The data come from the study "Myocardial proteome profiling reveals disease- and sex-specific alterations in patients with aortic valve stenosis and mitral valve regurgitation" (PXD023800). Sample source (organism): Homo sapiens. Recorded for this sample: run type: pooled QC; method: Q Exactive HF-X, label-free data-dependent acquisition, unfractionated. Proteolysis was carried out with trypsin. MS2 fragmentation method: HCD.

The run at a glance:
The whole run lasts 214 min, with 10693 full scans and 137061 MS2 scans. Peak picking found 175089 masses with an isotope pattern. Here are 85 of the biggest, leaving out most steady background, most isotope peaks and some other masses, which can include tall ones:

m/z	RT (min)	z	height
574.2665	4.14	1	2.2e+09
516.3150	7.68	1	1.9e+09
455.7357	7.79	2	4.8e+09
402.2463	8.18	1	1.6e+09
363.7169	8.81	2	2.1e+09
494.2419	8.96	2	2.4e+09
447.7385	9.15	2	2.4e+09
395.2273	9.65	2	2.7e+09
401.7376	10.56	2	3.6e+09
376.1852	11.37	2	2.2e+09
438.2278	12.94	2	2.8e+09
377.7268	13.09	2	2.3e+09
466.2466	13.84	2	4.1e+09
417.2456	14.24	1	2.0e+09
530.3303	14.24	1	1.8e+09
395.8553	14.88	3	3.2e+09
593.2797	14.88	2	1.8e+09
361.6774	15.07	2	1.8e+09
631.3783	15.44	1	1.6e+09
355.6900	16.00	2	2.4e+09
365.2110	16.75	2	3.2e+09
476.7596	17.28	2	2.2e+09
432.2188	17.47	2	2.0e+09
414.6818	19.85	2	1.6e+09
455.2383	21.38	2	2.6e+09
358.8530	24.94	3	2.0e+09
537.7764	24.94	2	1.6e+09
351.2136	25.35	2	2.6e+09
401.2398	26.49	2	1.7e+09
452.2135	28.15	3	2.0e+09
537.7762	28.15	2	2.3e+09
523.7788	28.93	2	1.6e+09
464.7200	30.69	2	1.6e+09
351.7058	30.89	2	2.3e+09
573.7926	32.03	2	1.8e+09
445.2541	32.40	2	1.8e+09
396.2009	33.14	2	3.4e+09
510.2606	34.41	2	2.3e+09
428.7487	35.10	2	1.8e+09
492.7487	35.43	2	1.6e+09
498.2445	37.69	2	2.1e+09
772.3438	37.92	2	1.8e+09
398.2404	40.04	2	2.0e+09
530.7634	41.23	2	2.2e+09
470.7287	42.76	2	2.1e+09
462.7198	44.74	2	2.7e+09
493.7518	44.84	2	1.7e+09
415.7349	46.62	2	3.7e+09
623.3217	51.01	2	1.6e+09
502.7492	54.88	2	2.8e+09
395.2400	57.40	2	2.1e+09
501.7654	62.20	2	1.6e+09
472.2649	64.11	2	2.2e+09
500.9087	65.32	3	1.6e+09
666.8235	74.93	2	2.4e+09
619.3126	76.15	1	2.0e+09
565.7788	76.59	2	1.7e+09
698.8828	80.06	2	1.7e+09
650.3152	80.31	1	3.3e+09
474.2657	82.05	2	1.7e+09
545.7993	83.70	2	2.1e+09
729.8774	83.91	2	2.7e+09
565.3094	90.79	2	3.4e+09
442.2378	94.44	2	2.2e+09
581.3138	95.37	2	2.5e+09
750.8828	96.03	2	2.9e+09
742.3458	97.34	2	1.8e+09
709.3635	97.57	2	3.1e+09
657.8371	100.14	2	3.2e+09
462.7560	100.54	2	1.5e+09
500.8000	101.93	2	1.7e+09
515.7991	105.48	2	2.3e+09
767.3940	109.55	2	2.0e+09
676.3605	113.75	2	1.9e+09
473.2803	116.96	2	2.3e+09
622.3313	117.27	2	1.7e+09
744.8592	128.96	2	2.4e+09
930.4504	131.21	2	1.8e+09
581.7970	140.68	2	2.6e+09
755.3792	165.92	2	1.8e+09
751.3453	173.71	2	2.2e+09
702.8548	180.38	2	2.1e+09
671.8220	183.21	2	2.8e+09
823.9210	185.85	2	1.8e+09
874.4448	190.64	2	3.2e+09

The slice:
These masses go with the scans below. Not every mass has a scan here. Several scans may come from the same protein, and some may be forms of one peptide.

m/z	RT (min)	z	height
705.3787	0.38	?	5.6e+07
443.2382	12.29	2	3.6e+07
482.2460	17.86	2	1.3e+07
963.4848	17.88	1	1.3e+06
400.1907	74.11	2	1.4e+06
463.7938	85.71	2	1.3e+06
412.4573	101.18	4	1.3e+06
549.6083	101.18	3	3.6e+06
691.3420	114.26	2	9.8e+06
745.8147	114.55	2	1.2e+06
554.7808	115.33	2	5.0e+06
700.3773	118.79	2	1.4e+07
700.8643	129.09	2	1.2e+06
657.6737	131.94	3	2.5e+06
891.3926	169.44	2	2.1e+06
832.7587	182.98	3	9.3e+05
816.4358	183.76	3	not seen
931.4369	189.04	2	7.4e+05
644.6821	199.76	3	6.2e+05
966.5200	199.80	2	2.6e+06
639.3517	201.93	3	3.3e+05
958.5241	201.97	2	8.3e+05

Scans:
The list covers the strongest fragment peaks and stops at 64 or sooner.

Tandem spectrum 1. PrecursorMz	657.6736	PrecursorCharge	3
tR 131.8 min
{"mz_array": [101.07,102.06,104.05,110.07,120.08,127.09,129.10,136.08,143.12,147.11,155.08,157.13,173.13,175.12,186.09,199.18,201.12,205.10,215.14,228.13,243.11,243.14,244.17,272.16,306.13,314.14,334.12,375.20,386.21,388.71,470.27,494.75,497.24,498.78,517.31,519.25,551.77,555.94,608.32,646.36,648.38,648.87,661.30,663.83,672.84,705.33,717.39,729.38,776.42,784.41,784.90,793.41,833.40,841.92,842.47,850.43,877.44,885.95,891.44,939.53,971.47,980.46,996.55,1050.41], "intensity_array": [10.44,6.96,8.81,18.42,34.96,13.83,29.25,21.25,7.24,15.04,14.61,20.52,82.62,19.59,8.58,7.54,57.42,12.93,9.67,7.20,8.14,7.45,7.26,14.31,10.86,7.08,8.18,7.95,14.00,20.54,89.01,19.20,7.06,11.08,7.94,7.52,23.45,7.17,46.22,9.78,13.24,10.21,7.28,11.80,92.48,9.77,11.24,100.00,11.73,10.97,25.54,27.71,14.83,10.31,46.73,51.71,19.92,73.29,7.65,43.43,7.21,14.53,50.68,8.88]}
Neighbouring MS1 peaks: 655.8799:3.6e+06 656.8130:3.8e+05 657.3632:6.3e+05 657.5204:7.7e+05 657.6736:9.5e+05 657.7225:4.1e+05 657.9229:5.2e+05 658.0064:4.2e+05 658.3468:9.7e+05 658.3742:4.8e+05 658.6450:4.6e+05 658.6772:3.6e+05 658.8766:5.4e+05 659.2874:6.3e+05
Matched peaks:
175.12  y1+ +R
776.42  y6+
388.71  y6++
891.44  y7+ +D
494.75  y8++ +P
551.77  y9++ +N
608.32  y10++ +L
672.84  y11++ +E
729.38  y12++ +L
850.43  y14++ +NQ
885.95  y15++ +A
201.12  b2+ +SL
272.16  b3+ +A
386.21  b4+ +N
793.41  b14++
841.92  b15++ +P
971.47  y8-NH3+
663.83  y11-H2O++
877.44  y15-NH3++
497.24  b5-NH3+
173.13  a2+
244.17  a3+
186.09  int(AN)
215.14  int(LE-CO)
228.13  int(LN)
243.11  int(NQ)
243.14  int(LE)
314.14  int(ANQ)
101.07  immonium Q
102.06  immonium E
120.08  immonium F
Top hit: SLANQLELNPDFSRPNR, probability 99%
Source protein: Glycogen debranching enzyme (AGL, P35573)

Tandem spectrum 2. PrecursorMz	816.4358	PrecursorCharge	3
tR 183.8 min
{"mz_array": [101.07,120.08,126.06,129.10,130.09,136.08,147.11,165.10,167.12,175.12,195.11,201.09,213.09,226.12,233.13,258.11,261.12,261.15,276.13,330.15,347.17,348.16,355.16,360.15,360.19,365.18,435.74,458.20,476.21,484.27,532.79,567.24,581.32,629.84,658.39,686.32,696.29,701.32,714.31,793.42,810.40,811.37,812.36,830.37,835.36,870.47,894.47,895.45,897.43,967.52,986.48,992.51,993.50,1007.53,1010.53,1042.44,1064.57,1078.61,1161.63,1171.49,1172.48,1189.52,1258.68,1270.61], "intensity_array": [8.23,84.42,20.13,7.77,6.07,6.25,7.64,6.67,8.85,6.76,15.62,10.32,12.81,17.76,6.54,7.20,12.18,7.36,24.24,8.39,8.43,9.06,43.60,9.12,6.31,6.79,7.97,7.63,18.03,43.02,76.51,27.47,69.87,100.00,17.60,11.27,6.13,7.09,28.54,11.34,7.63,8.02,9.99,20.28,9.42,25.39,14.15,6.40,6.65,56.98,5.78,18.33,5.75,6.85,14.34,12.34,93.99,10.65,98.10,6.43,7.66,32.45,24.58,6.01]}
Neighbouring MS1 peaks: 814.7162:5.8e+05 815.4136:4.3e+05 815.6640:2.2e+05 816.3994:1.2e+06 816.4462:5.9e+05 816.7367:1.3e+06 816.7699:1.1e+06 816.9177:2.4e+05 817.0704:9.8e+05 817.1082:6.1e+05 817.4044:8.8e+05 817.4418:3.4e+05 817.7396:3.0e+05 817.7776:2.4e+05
Matched peaks:
147.11  y1+ +K
261.15  y2+ +N
793.42  y7+
894.47  y8+ +T
1007.53  y9+ +L
1078.61  y10+ +A
810.40  b8+
897.43  b9+ +S
1010.53  b10+ +L
129.10  y1-H2O+
130.09  y1-NH3+
1064.57  y20-H2O++
992.51  b10-H2O+
993.50  b10-NH3+
101.07  immonium Q
136.08  immonium Y
Top hit: SLTHTQAASLPYVALTAW[+3.9949]SAINK, probability 30%; else something else, probability 70%
Source protein: NAD(P)H oxidoreductase RTN4IP1, mitochondrial (RTN4IP1, Q8WWV3), if the peptide is right

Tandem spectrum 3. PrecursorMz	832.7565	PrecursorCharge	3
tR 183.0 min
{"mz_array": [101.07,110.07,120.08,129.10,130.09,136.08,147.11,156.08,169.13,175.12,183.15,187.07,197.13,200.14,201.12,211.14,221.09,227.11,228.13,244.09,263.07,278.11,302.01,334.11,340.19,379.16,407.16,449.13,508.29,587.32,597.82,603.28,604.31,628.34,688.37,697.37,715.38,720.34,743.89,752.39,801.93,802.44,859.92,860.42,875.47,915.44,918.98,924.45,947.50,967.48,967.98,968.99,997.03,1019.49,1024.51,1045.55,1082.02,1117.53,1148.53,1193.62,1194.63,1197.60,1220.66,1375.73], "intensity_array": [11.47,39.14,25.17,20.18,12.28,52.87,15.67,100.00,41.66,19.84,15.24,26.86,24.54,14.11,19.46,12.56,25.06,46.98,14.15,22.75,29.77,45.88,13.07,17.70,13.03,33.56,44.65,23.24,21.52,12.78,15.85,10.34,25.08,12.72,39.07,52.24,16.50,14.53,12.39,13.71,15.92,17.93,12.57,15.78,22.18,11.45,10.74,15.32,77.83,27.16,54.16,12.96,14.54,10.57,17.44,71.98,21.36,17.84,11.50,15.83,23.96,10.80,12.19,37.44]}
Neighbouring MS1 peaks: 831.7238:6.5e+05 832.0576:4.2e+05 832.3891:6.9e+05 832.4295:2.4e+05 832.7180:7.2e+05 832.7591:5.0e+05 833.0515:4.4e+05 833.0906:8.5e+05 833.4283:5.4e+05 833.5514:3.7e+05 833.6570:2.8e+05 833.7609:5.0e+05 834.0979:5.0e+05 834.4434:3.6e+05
Matched peaks:
156.08  y1+ +H
227.11  y2+ +A
340.19  y3+ +I
508.29  y5+ +PA
1375.73  y12+
688.37  y12++
752.39  y13++ +Q
801.93  y14++ +V
875.47  y15++ +F
918.98  y16++ +S
947.50  y17++ +G
997.03  y18++ +V
1045.55  y19++ +P
221.09  b2+ +YG
278.11  b3+ +G
407.16  b4+ +E
603.28  b6+ +PV
743.89  y13-NH3++
379.16  a4+
169.13  int(PV-CO)
183.15  int(PL-CO)
187.07  int(GE)
197.13  int(PV)
200.14  int(VQ-CO)
211.14  int(PL)
228.13  int(VQ)
244.09  int(GGE)
587.32  int(PVGSFV)
101.07  immonium Q
110.07  immonium H
120.08  immonium F
136.08  immonium Y
802.44  y14++ isotope
Top hit: YGGEPVGSFVQPC[+57.0215]LRPLMPAIAH, probability 99%
Source protein: Glycogen debranching enzyme (AGL, P35573)

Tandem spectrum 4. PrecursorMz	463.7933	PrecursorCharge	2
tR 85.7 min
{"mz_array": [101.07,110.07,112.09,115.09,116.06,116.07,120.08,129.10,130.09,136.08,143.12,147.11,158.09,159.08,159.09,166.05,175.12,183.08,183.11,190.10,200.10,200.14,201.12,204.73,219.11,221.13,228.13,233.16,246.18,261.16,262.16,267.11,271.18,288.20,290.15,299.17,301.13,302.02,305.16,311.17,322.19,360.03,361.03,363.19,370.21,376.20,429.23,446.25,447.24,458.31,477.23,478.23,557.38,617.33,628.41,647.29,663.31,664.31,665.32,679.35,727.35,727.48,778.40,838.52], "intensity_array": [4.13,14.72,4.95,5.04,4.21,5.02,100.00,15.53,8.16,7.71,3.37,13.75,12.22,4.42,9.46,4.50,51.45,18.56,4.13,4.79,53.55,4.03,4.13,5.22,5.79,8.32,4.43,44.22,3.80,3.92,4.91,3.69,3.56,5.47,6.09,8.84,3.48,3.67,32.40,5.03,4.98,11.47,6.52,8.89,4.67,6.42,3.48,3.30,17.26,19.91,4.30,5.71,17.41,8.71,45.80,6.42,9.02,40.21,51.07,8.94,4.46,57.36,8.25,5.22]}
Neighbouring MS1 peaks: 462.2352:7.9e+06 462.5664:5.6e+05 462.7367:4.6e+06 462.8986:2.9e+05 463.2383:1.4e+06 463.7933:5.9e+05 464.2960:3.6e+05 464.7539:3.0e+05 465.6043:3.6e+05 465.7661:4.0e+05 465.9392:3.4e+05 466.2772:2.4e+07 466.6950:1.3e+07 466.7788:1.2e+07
Matched peaks:
175.12  y1+ +R
288.20  y2+ +L
458.31  y4+ +GI
557.38  y5+ +V
628.41  y6+ +A
727.48  y7+ +V
200.10  b2+ +AQ
299.17  b3+ +V
370.21  b4+ +A
158.09  y1-NH3+
838.52  y8-NH3+
183.08  b2-NH3+
271.18  a3+
228.13  int(AVG)
101.07  immonium Q
112.09  immonium R-NH3
Top hit: AQVAVGILR, probability 99%
Source protein: Glycogen debranching enzyme (AGL, P35573)

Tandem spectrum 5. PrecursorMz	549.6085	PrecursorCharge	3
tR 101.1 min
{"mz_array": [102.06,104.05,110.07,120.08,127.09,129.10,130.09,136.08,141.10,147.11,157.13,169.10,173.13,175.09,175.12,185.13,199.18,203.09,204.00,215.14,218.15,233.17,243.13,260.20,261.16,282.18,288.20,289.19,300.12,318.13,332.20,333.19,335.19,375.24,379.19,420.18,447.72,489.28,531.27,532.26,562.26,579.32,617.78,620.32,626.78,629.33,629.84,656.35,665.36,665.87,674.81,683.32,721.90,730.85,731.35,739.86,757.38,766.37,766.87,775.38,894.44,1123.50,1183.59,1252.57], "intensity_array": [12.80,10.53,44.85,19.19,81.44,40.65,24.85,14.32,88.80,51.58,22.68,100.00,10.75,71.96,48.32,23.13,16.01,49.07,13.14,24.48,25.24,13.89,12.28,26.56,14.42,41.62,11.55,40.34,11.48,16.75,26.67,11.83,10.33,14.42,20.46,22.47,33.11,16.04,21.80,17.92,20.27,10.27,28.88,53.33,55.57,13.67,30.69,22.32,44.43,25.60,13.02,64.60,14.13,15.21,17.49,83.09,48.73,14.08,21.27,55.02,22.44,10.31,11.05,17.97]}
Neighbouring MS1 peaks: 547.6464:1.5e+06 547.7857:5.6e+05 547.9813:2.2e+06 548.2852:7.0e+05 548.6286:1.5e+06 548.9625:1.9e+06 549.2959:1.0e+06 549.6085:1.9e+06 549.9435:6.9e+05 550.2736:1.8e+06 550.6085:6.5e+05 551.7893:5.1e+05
Matched peaks:
175.12  y1+ +R
288.20  y2+ +I
375.24  y3+ +S
489.28  y4+ +N
620.32  y5+ +M
757.38  y6+ +H
379.19  y6++
894.44  y7+ +H
447.72  y7++
1123.50  y9+ +ND
562.26  y9++
626.78  y10++ +E
683.32  y11++ +I
739.86  y12++ +L
775.38  y13++ +A
169.10  b2+ +PA
282.18  b3+ +L
617.78  y10-H2O++
674.81  y11-NH3++
730.85  y12-H2O++
731.35  y12-NH3++
766.37  y13-H2O++
766.87  y13-NH3++
141.10  a2+
157.13  int(AL-CO)
185.13  int(AL)
215.14  int(IE-CO)
243.13  int(IE)
102.06  immonium E
104.05  immonium M
110.07  immonium H
Top hit: PALIENDHHMNSIR, probability 99%
Source protein: Glycogen debranching enzyme (AGL, P35573)

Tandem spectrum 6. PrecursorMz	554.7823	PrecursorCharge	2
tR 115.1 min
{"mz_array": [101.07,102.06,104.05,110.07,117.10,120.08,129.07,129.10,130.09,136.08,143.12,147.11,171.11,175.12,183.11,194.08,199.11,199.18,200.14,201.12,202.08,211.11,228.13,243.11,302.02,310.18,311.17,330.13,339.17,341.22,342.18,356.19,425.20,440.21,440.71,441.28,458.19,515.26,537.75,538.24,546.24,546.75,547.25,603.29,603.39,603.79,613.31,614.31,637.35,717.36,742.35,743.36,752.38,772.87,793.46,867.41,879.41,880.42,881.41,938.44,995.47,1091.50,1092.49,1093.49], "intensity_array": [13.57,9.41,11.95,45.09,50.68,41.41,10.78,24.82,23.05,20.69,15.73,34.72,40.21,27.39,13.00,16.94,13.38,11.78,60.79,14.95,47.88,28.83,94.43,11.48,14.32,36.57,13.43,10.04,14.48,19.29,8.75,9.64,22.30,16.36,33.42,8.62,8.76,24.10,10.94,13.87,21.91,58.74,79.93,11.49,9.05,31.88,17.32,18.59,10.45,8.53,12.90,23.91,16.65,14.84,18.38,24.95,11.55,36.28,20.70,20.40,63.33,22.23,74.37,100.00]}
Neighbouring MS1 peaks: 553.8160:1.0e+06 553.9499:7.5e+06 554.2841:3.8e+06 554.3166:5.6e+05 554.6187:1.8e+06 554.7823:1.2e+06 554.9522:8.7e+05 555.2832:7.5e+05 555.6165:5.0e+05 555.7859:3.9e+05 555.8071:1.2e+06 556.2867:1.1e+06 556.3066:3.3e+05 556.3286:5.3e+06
Matched peaks:
147.11  y1+ +K
310.18  y2+ +Y
425.20  y3+ +D
637.35  y5+ +VI
752.38  y6+ +D
867.41  y7+ +D
938.44  y8+ +A
995.47  y9+ +G
171.11  b2+ +LG
129.10  y1-H2O+
130.09  y1-NH3+
339.17  b4-H2O+
143.12  a2+
330.13  int(DDV)
136.08  immonium Y
Top hit: LGADDVIDYK, probability 99%
Source protein: NAD(P)H oxidoreductase RTN4IP1, mitochondrial (RTN4IP1, Q8WWV3)
Likely interfering peptide: VQNLLPDHEYQFR, 3+, precursor 553.61. Ions: y1+ 175.12, b2+ 228.13, b3+ 342.18, y4+ 613.31, y5+ 742.35, y6+ 879.41

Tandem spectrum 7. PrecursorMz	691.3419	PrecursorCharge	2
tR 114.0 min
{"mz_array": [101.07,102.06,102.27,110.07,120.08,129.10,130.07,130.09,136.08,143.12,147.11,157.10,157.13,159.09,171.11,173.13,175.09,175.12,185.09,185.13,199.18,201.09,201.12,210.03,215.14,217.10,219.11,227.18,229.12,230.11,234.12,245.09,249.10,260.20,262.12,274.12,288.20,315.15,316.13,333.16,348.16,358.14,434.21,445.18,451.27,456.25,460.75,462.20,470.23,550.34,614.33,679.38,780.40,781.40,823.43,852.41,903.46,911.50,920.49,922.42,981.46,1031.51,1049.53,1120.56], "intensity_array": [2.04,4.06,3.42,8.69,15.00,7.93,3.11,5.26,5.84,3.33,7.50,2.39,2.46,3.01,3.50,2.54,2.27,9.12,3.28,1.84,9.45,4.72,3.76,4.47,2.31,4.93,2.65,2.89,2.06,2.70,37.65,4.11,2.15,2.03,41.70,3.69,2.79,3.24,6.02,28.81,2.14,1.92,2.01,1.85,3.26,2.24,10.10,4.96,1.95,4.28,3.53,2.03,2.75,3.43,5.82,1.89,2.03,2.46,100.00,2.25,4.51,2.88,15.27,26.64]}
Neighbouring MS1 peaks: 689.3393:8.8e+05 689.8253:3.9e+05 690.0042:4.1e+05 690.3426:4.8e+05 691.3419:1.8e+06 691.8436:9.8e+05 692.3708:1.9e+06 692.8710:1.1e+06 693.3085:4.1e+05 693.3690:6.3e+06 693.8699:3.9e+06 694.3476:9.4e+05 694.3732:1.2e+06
Matched peaks:
175.12  y1+ +R
288.20  y2+ +L
451.27  y3+ +Y
550.34  y4+ +V
679.38  y5+ +E
823.43  y7+ +GS
920.49  y8+ +P
460.75  y8++
1049.53  y9+ +E
1120.56  y10+ +A
262.12  b2+ +NF
333.16  b3+ +A
462.20  b4+ +E
903.46  y8-NH3+
1031.51  y9-H2O+
245.09  b2-NH3+
315.15  b3-H2O+
316.13  b3-NH3+
445.18  b4-NH3+
234.12  a2+
201.09  int(AE)
201.12  int(EV-CO)
219.11  int(FA)
229.12  int(EV)
348.16  int(FAE)
470.23  int(PGSEV)
102.06  immonium E
120.08  immonium F
136.08  immonium Y
Top hit: NFAEPGSEVYLR, probability 99%
Source protein: Glycogen debranching enzyme (AGL, P35573)

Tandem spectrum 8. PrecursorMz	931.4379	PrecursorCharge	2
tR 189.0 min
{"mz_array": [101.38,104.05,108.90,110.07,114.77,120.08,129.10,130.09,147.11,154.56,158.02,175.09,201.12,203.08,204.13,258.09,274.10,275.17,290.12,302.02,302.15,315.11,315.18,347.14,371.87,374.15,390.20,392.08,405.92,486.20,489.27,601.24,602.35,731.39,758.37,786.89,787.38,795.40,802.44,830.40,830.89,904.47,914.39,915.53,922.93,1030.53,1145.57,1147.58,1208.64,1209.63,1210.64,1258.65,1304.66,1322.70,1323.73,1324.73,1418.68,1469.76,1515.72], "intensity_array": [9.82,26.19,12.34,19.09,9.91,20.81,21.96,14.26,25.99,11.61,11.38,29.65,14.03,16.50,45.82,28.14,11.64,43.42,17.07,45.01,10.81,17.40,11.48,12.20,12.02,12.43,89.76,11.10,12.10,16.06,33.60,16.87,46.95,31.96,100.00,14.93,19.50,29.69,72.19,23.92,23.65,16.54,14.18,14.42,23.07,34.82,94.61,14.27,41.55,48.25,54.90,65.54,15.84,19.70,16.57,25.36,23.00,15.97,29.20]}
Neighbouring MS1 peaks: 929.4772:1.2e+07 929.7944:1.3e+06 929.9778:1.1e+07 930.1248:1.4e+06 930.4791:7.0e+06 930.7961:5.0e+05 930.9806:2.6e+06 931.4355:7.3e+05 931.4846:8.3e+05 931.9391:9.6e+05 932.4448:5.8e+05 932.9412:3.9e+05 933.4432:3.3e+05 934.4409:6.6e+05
Matched peaks:
147.11  y1+ +K
204.13  y2+ +G
275.17  y3+ +A
390.20  y4+ +D
489.27  y5+ +V
602.35  y6+ +L
731.39  y7+ +E
802.44  y8+ +A
915.53  y9+ +I
1030.53  y10+ +D
1145.57  y11+ +D
1258.65  y12+ +L
1418.68  y13+ +C[+57.0215]
1515.72  y14+ +P
758.37  y14++
786.89  y15++ +G
830.40  y16++ +S
203.08  b2+ +MA
290.12  b3+ +S
347.14  b4+ +G
129.10  y1-H2O+
130.09  y1-NH3+
175.09  a2+
922.93  parent-NH3++
258.09  int(PC[+57.0215])
315.11  int(GPC[+57.0215])
486.20  int(PC[+57.0215]LD)
104.05  immonium M
Top hit: MASGPC[+57.0215]LDDIAELVDAGK, probability 99%
Source protein: NAD(P)H oxidoreductase RTN4IP1, mitochondrial (RTN4IP1, Q8WWV3)

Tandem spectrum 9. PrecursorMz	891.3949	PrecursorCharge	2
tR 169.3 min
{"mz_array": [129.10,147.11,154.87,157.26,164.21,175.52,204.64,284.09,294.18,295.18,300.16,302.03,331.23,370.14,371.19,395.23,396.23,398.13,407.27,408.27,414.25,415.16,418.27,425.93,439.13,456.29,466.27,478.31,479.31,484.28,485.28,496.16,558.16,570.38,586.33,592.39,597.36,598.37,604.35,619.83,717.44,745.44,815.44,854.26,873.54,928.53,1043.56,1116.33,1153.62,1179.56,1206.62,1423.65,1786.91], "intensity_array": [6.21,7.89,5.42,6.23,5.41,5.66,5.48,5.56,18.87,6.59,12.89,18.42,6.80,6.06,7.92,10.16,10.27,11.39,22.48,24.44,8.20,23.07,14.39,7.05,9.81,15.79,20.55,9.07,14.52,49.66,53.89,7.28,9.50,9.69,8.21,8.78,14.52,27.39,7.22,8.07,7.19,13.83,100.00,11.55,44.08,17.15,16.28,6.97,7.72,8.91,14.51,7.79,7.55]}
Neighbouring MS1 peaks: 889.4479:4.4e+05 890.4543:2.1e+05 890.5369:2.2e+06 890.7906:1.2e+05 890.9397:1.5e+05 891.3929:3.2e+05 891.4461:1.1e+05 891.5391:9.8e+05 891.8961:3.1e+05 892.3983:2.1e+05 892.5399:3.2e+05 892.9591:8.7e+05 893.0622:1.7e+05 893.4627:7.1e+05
Matched peaks:
147.11  y1+ +K
331.23  y3+ +AL
418.27  y4+ +S
604.35  y5+ +W
815.44  y7+ +PN
928.53  y8+ +I
1043.56  y9+ +D
1206.62  y10+ +Y
854.26  b8+
129.10  y1-H2O+
586.33  y5-H2O+
398.13  b5-H2O+
558.16  b6-H2O+
439.13  int(C[+57.0215]YD)
Top hit: EDGGGC[+57.0215]YDIPNWSALK, probability 99%
Source protein: Glycogen debranching enzyme (AGL, P35573)

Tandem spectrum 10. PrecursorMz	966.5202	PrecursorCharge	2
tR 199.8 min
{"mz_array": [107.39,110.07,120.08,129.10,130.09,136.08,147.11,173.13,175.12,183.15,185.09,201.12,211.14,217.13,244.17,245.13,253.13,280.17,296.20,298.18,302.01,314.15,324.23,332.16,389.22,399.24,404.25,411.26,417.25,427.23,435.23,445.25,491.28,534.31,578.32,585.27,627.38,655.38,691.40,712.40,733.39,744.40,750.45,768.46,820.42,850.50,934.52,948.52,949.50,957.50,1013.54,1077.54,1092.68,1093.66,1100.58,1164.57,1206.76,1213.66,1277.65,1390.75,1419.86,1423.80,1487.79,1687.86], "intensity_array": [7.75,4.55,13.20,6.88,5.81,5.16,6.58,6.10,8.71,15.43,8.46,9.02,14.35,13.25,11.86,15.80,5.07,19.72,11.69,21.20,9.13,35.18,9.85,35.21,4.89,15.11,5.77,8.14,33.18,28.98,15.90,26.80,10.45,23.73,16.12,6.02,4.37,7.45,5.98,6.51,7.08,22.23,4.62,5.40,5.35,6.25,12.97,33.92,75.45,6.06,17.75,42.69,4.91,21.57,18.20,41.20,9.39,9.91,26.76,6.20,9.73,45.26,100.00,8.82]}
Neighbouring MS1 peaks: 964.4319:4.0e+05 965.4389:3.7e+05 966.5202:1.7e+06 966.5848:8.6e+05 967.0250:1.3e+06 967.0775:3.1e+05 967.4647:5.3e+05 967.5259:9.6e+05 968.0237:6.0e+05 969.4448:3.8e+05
Matched peaks:
175.12  y1+ +R
435.23  y3+ +PY
534.31  y4+ +V
1077.54  y9+
1164.57  y10+ +S
1277.65  y11+ +L
1390.75  y12+ +I
1487.79  y13+ +P
744.40  y13++
245.13  b2+ +FP
332.16  b3+ +S
445.25  b4+ +L
655.38  b6+ +PI
768.46  b7+ +L
1013.54  y9-CH4SO+
1100.58  y10-CH4SO+
1213.66  y11-CH4SO+
1423.80  y13-CH4SO+
712.40  y13-CH4SO++
314.15  b3-H2O+
427.23  b4-H2O+
750.45  b7-H2O+
217.13  a2+
417.25  a4+
627.38  a6+
934.52  parent-CH4SO++
957.50  parent-H2O++
173.13  int(SL-CO)
183.15  int(LP-CO)
185.09  int(PS)
201.12  int(SL)
211.14  int(LP)
280.17  int(PSL-H2O)
298.18  int(PSL)
324.23  int(LPI)
411.26  int(SLPI)
120.08  immonium F
136.08  immonium Y
Top hit: FPSLPILSPALM[+15.9949]DVPYR, probability 99%
Source protein: Glycogen debranching enzyme (AGL, P35573)

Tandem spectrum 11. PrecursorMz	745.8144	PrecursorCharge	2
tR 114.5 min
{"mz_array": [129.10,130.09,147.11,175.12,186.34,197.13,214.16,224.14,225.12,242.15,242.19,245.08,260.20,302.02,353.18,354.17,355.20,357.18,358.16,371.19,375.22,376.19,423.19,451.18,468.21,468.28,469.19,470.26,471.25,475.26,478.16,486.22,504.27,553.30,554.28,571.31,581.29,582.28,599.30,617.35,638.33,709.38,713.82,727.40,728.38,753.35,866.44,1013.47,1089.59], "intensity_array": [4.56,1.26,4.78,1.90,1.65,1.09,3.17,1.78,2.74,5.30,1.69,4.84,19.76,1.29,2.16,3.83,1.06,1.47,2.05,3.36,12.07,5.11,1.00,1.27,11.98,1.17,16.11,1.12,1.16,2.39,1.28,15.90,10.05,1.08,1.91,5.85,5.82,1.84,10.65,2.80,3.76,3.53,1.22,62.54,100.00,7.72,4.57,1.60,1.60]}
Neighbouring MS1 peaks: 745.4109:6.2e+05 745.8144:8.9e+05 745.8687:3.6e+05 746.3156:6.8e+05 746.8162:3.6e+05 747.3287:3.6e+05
Matched peaks:
175.12  y1+ +R
376.19  y3+ +SN
475.26  y4+ +V
638.33  y5+ +Y
753.35  y6+ +D
866.44  y7+ +I
1013.47  y8+ +M[+15.9949]
478.16  b4+
713.82  parent-CH4SO++
Top hit: SGDW[+31.9898]M[+15.9949]IDYVSNR, probability 40%; else something else, probability 60%
Source protein: Glycogen debranching enzyme (AGL, P35573), if the peptide is right

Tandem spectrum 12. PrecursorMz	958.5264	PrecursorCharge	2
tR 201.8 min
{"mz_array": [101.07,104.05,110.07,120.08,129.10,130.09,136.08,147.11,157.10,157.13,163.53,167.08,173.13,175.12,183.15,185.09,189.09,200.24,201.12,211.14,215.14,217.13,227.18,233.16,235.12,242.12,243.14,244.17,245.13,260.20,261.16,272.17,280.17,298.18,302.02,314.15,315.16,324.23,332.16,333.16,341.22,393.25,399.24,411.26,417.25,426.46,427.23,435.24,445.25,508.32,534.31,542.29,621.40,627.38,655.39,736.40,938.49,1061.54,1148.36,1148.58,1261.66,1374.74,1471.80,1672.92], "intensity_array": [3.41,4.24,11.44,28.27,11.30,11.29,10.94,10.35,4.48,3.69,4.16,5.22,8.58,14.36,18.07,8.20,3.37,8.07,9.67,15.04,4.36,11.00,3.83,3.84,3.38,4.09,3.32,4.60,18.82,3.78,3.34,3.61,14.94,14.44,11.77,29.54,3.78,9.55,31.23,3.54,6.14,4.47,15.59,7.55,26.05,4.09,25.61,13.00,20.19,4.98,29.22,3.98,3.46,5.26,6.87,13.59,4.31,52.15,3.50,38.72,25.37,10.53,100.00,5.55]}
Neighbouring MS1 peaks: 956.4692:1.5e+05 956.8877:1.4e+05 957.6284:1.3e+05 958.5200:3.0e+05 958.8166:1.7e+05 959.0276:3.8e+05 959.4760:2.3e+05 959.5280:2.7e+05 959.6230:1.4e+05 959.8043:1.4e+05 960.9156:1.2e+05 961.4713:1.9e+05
Against scan 10, the neutral mass is about 15.99 Da lighter. Shared peaks include that scan's b2+, b3+, b4+, b6+, y1+, y3+ and y4+. Shifted by that mass: that scan's y9+ to 1061.54, y10+ to 1148.58, y11+ to 1261.66, y12+ to 1374.74, y13+ to 1471.80.
Matched peaks:
175.12  y1+ +R
435.24  y3+ +PY
534.31  y4+ +V
1061.54  y9+
1148.58  y10+ +S
1261.66  y11+ +L
1374.74  y12+ +I
1471.80  y13+ +P
736.40  y13++
245.13  b2+ +FP
332.16  b3+ +S
445.25  b4+ +L
655.39  b6+ +PI
314.15  b3-H2O+
427.23  b4-H2O+
217.13  a2+
417.25  a4+
157.10  int(PS-CO)
167.08  int(PS-H2O)
173.13  int(SL-CO)
183.15  int(LP-CO)
185.09  int(PS)
201.12  int(SL)
211.14  int(LP)
227.18  int(IL)
280.17  int(PSL-H2O)
298.18  int(PSL)
324.23  int(LPI)
411.26  int(SLPI)
508.32  int(PSLPI)
104.05  immonium M
120.08  immonium F
136.08  immonium Y
Top hit: FPSLPILSPALMDVPYR, probability 99%
Source protein: Glycogen debranching enzyme (AGL, P35573)

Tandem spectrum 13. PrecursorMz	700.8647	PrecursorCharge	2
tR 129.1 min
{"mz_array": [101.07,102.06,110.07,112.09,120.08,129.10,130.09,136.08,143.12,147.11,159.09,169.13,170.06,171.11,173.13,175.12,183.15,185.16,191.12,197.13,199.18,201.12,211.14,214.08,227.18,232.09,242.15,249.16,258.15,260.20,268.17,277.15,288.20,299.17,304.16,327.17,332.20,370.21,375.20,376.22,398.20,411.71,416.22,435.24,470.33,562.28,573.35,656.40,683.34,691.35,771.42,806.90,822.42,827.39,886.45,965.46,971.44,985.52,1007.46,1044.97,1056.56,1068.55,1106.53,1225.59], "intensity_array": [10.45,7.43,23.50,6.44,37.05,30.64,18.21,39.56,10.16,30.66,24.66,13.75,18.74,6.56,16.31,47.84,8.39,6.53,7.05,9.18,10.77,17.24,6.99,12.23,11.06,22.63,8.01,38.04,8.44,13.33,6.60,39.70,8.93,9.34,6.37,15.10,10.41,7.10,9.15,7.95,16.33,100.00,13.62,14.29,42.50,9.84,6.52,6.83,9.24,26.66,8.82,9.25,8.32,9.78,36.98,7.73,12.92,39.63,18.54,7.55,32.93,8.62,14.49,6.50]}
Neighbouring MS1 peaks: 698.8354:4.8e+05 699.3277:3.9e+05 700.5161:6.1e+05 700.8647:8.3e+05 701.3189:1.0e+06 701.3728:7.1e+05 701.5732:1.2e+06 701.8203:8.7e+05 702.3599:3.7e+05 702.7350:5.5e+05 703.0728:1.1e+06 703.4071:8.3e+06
Matched peaks:
147.11  y1+ +K
260.20  y2+ +L
470.33  y4+ +PI
656.40  y6+ +AD
771.42  y7+ +N[+0.9840]
886.45  y8+ +D
985.52  y9+ +V
1056.56  y10+ +A
232.09  b3+ +SGS
416.22  b5+ +LA
129.10  y1-H2O+
130.09  y1-NH3+
214.08  b3-H2O+
327.17  b4-H2O+
398.20  b5-H2O+
258.15  int(GSL)
Top hit: SGSLAVDN[+0.9840]ADPILK, probability 99%
Source protein: Glycogen debranching enzyme (AGL, P35573)

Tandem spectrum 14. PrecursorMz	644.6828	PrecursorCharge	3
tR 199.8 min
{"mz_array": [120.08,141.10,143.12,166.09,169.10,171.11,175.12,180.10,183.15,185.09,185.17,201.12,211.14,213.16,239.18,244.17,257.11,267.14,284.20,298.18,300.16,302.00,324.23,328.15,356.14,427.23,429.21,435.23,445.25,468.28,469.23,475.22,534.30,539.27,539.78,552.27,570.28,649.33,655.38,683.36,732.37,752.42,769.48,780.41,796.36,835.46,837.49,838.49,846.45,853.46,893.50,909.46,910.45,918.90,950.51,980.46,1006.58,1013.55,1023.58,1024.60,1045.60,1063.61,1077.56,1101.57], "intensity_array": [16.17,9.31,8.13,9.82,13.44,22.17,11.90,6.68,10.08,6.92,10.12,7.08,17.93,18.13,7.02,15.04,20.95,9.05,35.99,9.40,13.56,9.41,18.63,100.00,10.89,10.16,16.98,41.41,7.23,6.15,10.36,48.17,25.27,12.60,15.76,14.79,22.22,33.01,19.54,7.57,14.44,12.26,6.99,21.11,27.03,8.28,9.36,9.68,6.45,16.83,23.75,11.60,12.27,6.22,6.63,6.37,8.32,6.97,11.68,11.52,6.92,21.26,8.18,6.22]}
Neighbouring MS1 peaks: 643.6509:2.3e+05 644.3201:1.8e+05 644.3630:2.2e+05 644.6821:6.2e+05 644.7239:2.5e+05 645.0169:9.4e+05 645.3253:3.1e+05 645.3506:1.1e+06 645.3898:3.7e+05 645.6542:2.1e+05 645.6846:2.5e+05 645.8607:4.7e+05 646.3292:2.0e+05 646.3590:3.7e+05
The same neutral mass as scan 10, at another charge and at about the same time. Recurring here: that scan's b4+, b6+, y1+, y3+, y4+ and y9+.
Matched peaks:
175.12  y1+ +R
435.23  y3+ +PY
534.30  y4+ +V
649.33  y5+ +D
796.36  y6+ +M[+15.9949]
909.46  y7+ +L
1077.56  y9+ +PA
539.27  y9++
445.25  b4+
655.38  b6+ +PI
1023.58  b10+
835.46  y15-H2O++
427.23  b4-H2O+
837.49  b8-H2O+
298.18  int(PSL)
324.23  int(LPI)
429.21  int(PALM[+15.9949])
475.22  int(LM[+15.9949]DV)
120.08  immonium F
838.49  b8-H2O+ isotope
Top hit: FPSLPILSPALM[+15.9949]DVPYR, probability 99%
Source protein: Glycogen debranching enzyme (AGL, P35573)

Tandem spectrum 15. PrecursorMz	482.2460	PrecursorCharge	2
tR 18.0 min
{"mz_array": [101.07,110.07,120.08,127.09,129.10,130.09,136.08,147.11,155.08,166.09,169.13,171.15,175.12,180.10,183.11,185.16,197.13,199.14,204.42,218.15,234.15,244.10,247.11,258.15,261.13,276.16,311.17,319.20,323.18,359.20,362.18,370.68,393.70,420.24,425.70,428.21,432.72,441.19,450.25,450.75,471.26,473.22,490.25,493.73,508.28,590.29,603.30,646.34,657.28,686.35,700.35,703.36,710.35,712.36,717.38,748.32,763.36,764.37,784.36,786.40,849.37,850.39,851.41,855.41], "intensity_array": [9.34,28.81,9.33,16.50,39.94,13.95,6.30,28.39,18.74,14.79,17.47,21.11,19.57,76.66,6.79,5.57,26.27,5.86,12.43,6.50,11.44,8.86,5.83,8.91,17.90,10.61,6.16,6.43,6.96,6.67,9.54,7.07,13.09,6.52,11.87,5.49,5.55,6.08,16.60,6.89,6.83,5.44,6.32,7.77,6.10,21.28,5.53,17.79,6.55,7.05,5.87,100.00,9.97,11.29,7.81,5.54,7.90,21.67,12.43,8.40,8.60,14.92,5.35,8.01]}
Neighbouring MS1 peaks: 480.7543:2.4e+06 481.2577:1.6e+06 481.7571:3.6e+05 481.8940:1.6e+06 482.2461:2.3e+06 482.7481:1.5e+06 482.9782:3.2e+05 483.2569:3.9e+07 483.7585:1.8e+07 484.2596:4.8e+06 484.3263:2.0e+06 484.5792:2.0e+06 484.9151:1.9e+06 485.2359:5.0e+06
Matched peaks:
147.11  y1+ +K
218.15  y2+ +A
319.20  y3+ +T
420.24  y4+ +T
646.34  y6+ +PE
703.36  y7+ +G
850.39  y8+ +M[+15.9949]
425.70  y8++
261.13  b2+ +LM[+15.9949]
129.10  y1-H2O+
130.09  y1-NH3+
786.40  y8-CH4SO+
393.70  y8-CH4SO++
197.13  b2-CH4SO+
Top hit: LM[+15.9949]GPETTAK, probability 99%
Source protein: Glycogen debranching enzyme (AGL, P35573)

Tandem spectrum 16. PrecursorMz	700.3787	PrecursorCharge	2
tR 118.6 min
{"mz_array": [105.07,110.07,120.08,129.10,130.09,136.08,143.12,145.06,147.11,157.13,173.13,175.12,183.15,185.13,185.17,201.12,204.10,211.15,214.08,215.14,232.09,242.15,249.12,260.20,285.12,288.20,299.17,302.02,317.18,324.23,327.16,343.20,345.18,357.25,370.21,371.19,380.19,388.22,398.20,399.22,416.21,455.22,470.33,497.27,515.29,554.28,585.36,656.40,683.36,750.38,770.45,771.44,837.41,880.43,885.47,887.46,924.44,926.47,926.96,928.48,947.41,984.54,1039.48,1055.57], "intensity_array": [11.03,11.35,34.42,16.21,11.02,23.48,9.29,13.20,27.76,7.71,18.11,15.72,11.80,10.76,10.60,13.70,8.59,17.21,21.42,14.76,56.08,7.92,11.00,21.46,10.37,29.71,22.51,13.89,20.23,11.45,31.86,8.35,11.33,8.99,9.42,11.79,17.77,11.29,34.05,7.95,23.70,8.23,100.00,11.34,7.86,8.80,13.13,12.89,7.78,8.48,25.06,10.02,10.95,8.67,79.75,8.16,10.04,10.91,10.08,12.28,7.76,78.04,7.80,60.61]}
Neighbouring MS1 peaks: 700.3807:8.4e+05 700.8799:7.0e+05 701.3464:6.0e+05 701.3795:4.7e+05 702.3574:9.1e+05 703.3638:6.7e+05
Against scan 13, the neutral mass is about 0.97 Da lighter. The peaks in common include scan 13's b3+, b5+, y1+, y2+, y4+ and y6+. Shifted by that mass: scan 13's y7+ to 770.45, y8+ to 885.47, y9+ to 984.54, y10+ to 1055.57.
Matched peaks:
147.11  y1+ +K
260.20  y2+ +L
470.33  y4+ +PI
585.36  y5+ +D
656.40  y6+ +A
770.45  y7+ +N
885.47  y8+ +D
984.54  y9+ +V
1055.57  y10+ +A
145.06  b2+ +SG
232.09  b3+ +S
345.18  b4+ +L
416.21  b5+ +A
515.29  b6+ +V
129.10  y1-H2O+
130.09  y1-NH3+
214.08  b3-H2O+
327.16  b4-H2O+
398.20  b5-H2O+
497.27  b6-H2O+
204.10  a3+
317.18  a4+
388.22  a5+
157.13  int(LA-CO)
173.13  int(SL-CO)
183.15  int(PI-CO)
185.13  int(LA)
201.12  int(SL)
211.15  int(PI)
324.23  int(PIL)
Top hit: SGSLAVDNADPILK, probability 99%
Source protein: Glycogen debranching enzyme (AGL, P35573)

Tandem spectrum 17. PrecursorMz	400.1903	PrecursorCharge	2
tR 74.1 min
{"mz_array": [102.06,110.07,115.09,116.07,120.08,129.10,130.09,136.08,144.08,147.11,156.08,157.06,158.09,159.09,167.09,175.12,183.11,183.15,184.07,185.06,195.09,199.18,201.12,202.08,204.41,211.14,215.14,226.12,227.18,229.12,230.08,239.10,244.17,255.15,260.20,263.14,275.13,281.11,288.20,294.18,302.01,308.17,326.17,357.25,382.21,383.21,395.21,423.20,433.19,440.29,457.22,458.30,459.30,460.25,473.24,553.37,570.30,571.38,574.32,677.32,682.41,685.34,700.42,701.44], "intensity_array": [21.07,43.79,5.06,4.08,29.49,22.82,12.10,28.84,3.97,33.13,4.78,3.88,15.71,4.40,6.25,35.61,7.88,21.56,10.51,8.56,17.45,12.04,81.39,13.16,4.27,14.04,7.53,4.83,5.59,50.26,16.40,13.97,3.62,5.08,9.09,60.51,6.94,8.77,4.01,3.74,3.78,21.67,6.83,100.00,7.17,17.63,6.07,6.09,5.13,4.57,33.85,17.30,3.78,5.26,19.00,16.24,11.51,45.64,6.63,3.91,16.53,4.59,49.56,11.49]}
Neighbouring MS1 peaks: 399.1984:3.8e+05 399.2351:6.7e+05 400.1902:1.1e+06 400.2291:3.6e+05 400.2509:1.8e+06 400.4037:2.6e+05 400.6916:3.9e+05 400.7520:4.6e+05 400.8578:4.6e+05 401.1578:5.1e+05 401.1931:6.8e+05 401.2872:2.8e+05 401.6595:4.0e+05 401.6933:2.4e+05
Matched peaks:
263.14  y2+ +PF
457.22  y4+ +GH
570.30  y5+ +L
685.34  y6+ +D
230.08  b2+ +ND
202.08  a2+
110.07  immonium H
120.08  immonium F
Top hit: NDLGHPF, probability 65%; else something else, probability 35%
Source protein: Glycogen debranching enzyme (AGL, P35573), if the peptide is right

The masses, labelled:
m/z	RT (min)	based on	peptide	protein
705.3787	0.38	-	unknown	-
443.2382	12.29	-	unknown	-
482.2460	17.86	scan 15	LM[+15.9949]GPETTAK	AGL
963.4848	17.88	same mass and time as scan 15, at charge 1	LM[+15.9949]GPETTAK	AGL
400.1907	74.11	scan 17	NDLGHPF (uncertain)	AGL, if the peptide is right
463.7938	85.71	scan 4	AQVAVGILR	AGL
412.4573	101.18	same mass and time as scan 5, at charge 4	PALIENDHHMNSIR	AGL
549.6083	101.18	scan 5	PALIENDHHMNSIR	AGL
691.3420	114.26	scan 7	NFAEPGSEVYLR	AGL
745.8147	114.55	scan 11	SGDW[+31.9898]M[+15.9949]IDYVSNR (only a guess)	AGL, if the peptide is right
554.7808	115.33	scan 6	LGADDVIDYK	RTN4IP1
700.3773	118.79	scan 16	SGSLAVDNADPILK	AGL
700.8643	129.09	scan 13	SGSLAVDN[+0.9840]ADPILK	AGL
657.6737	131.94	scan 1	SLANQLELNPDFSRPNR	AGL
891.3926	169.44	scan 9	EDGGGC[+57.0215]YDIPNWSALK	AGL
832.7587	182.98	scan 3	YGGEPVGSFVQPC[+57.0215]LRPLMPAIAH	AGL
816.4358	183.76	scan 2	SLTHTQAASLPYVALTAW[+3.9949]SAINK (only a guess)	RTN4IP1, if the peptide is right
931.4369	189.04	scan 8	MASGPC[+57.0215]LDDIAELVDAGK	RTN4IP1
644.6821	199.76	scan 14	FPSLPILSPALM[+15.9949]DVPYR	AGL
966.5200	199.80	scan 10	FPSLPILSPALM[+15.9949]DVPYR	AGL
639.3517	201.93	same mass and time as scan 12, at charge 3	FPSLPILSPALMDVPYR	AGL
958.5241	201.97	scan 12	FPSLPILSPALMDVPYR	AGL

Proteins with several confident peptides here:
- Scans 1, 3, 4, 5, 7, 9, 10, 12, 13, 14, 15 and 16: 9 peptides of Glycogen debranching enzyme (AGL, P35573). These scans cover residues 174-190, 272-285, 470-481, 596-618, 856-864, 876-889, 917-932, 1053-1069 and 1468-1476 of its 1532 residues. Scans 11 and 17 may belong here too.
- Scans 6 and 8: 2 peptides of NAD(P)H oxidoreductase RTN4IP1, mitochondrial (RTN4IP1, Q8WWV3). These scans cover residues 247-256 and 344-361 of its 396 residues. Scan 2 may belong here too.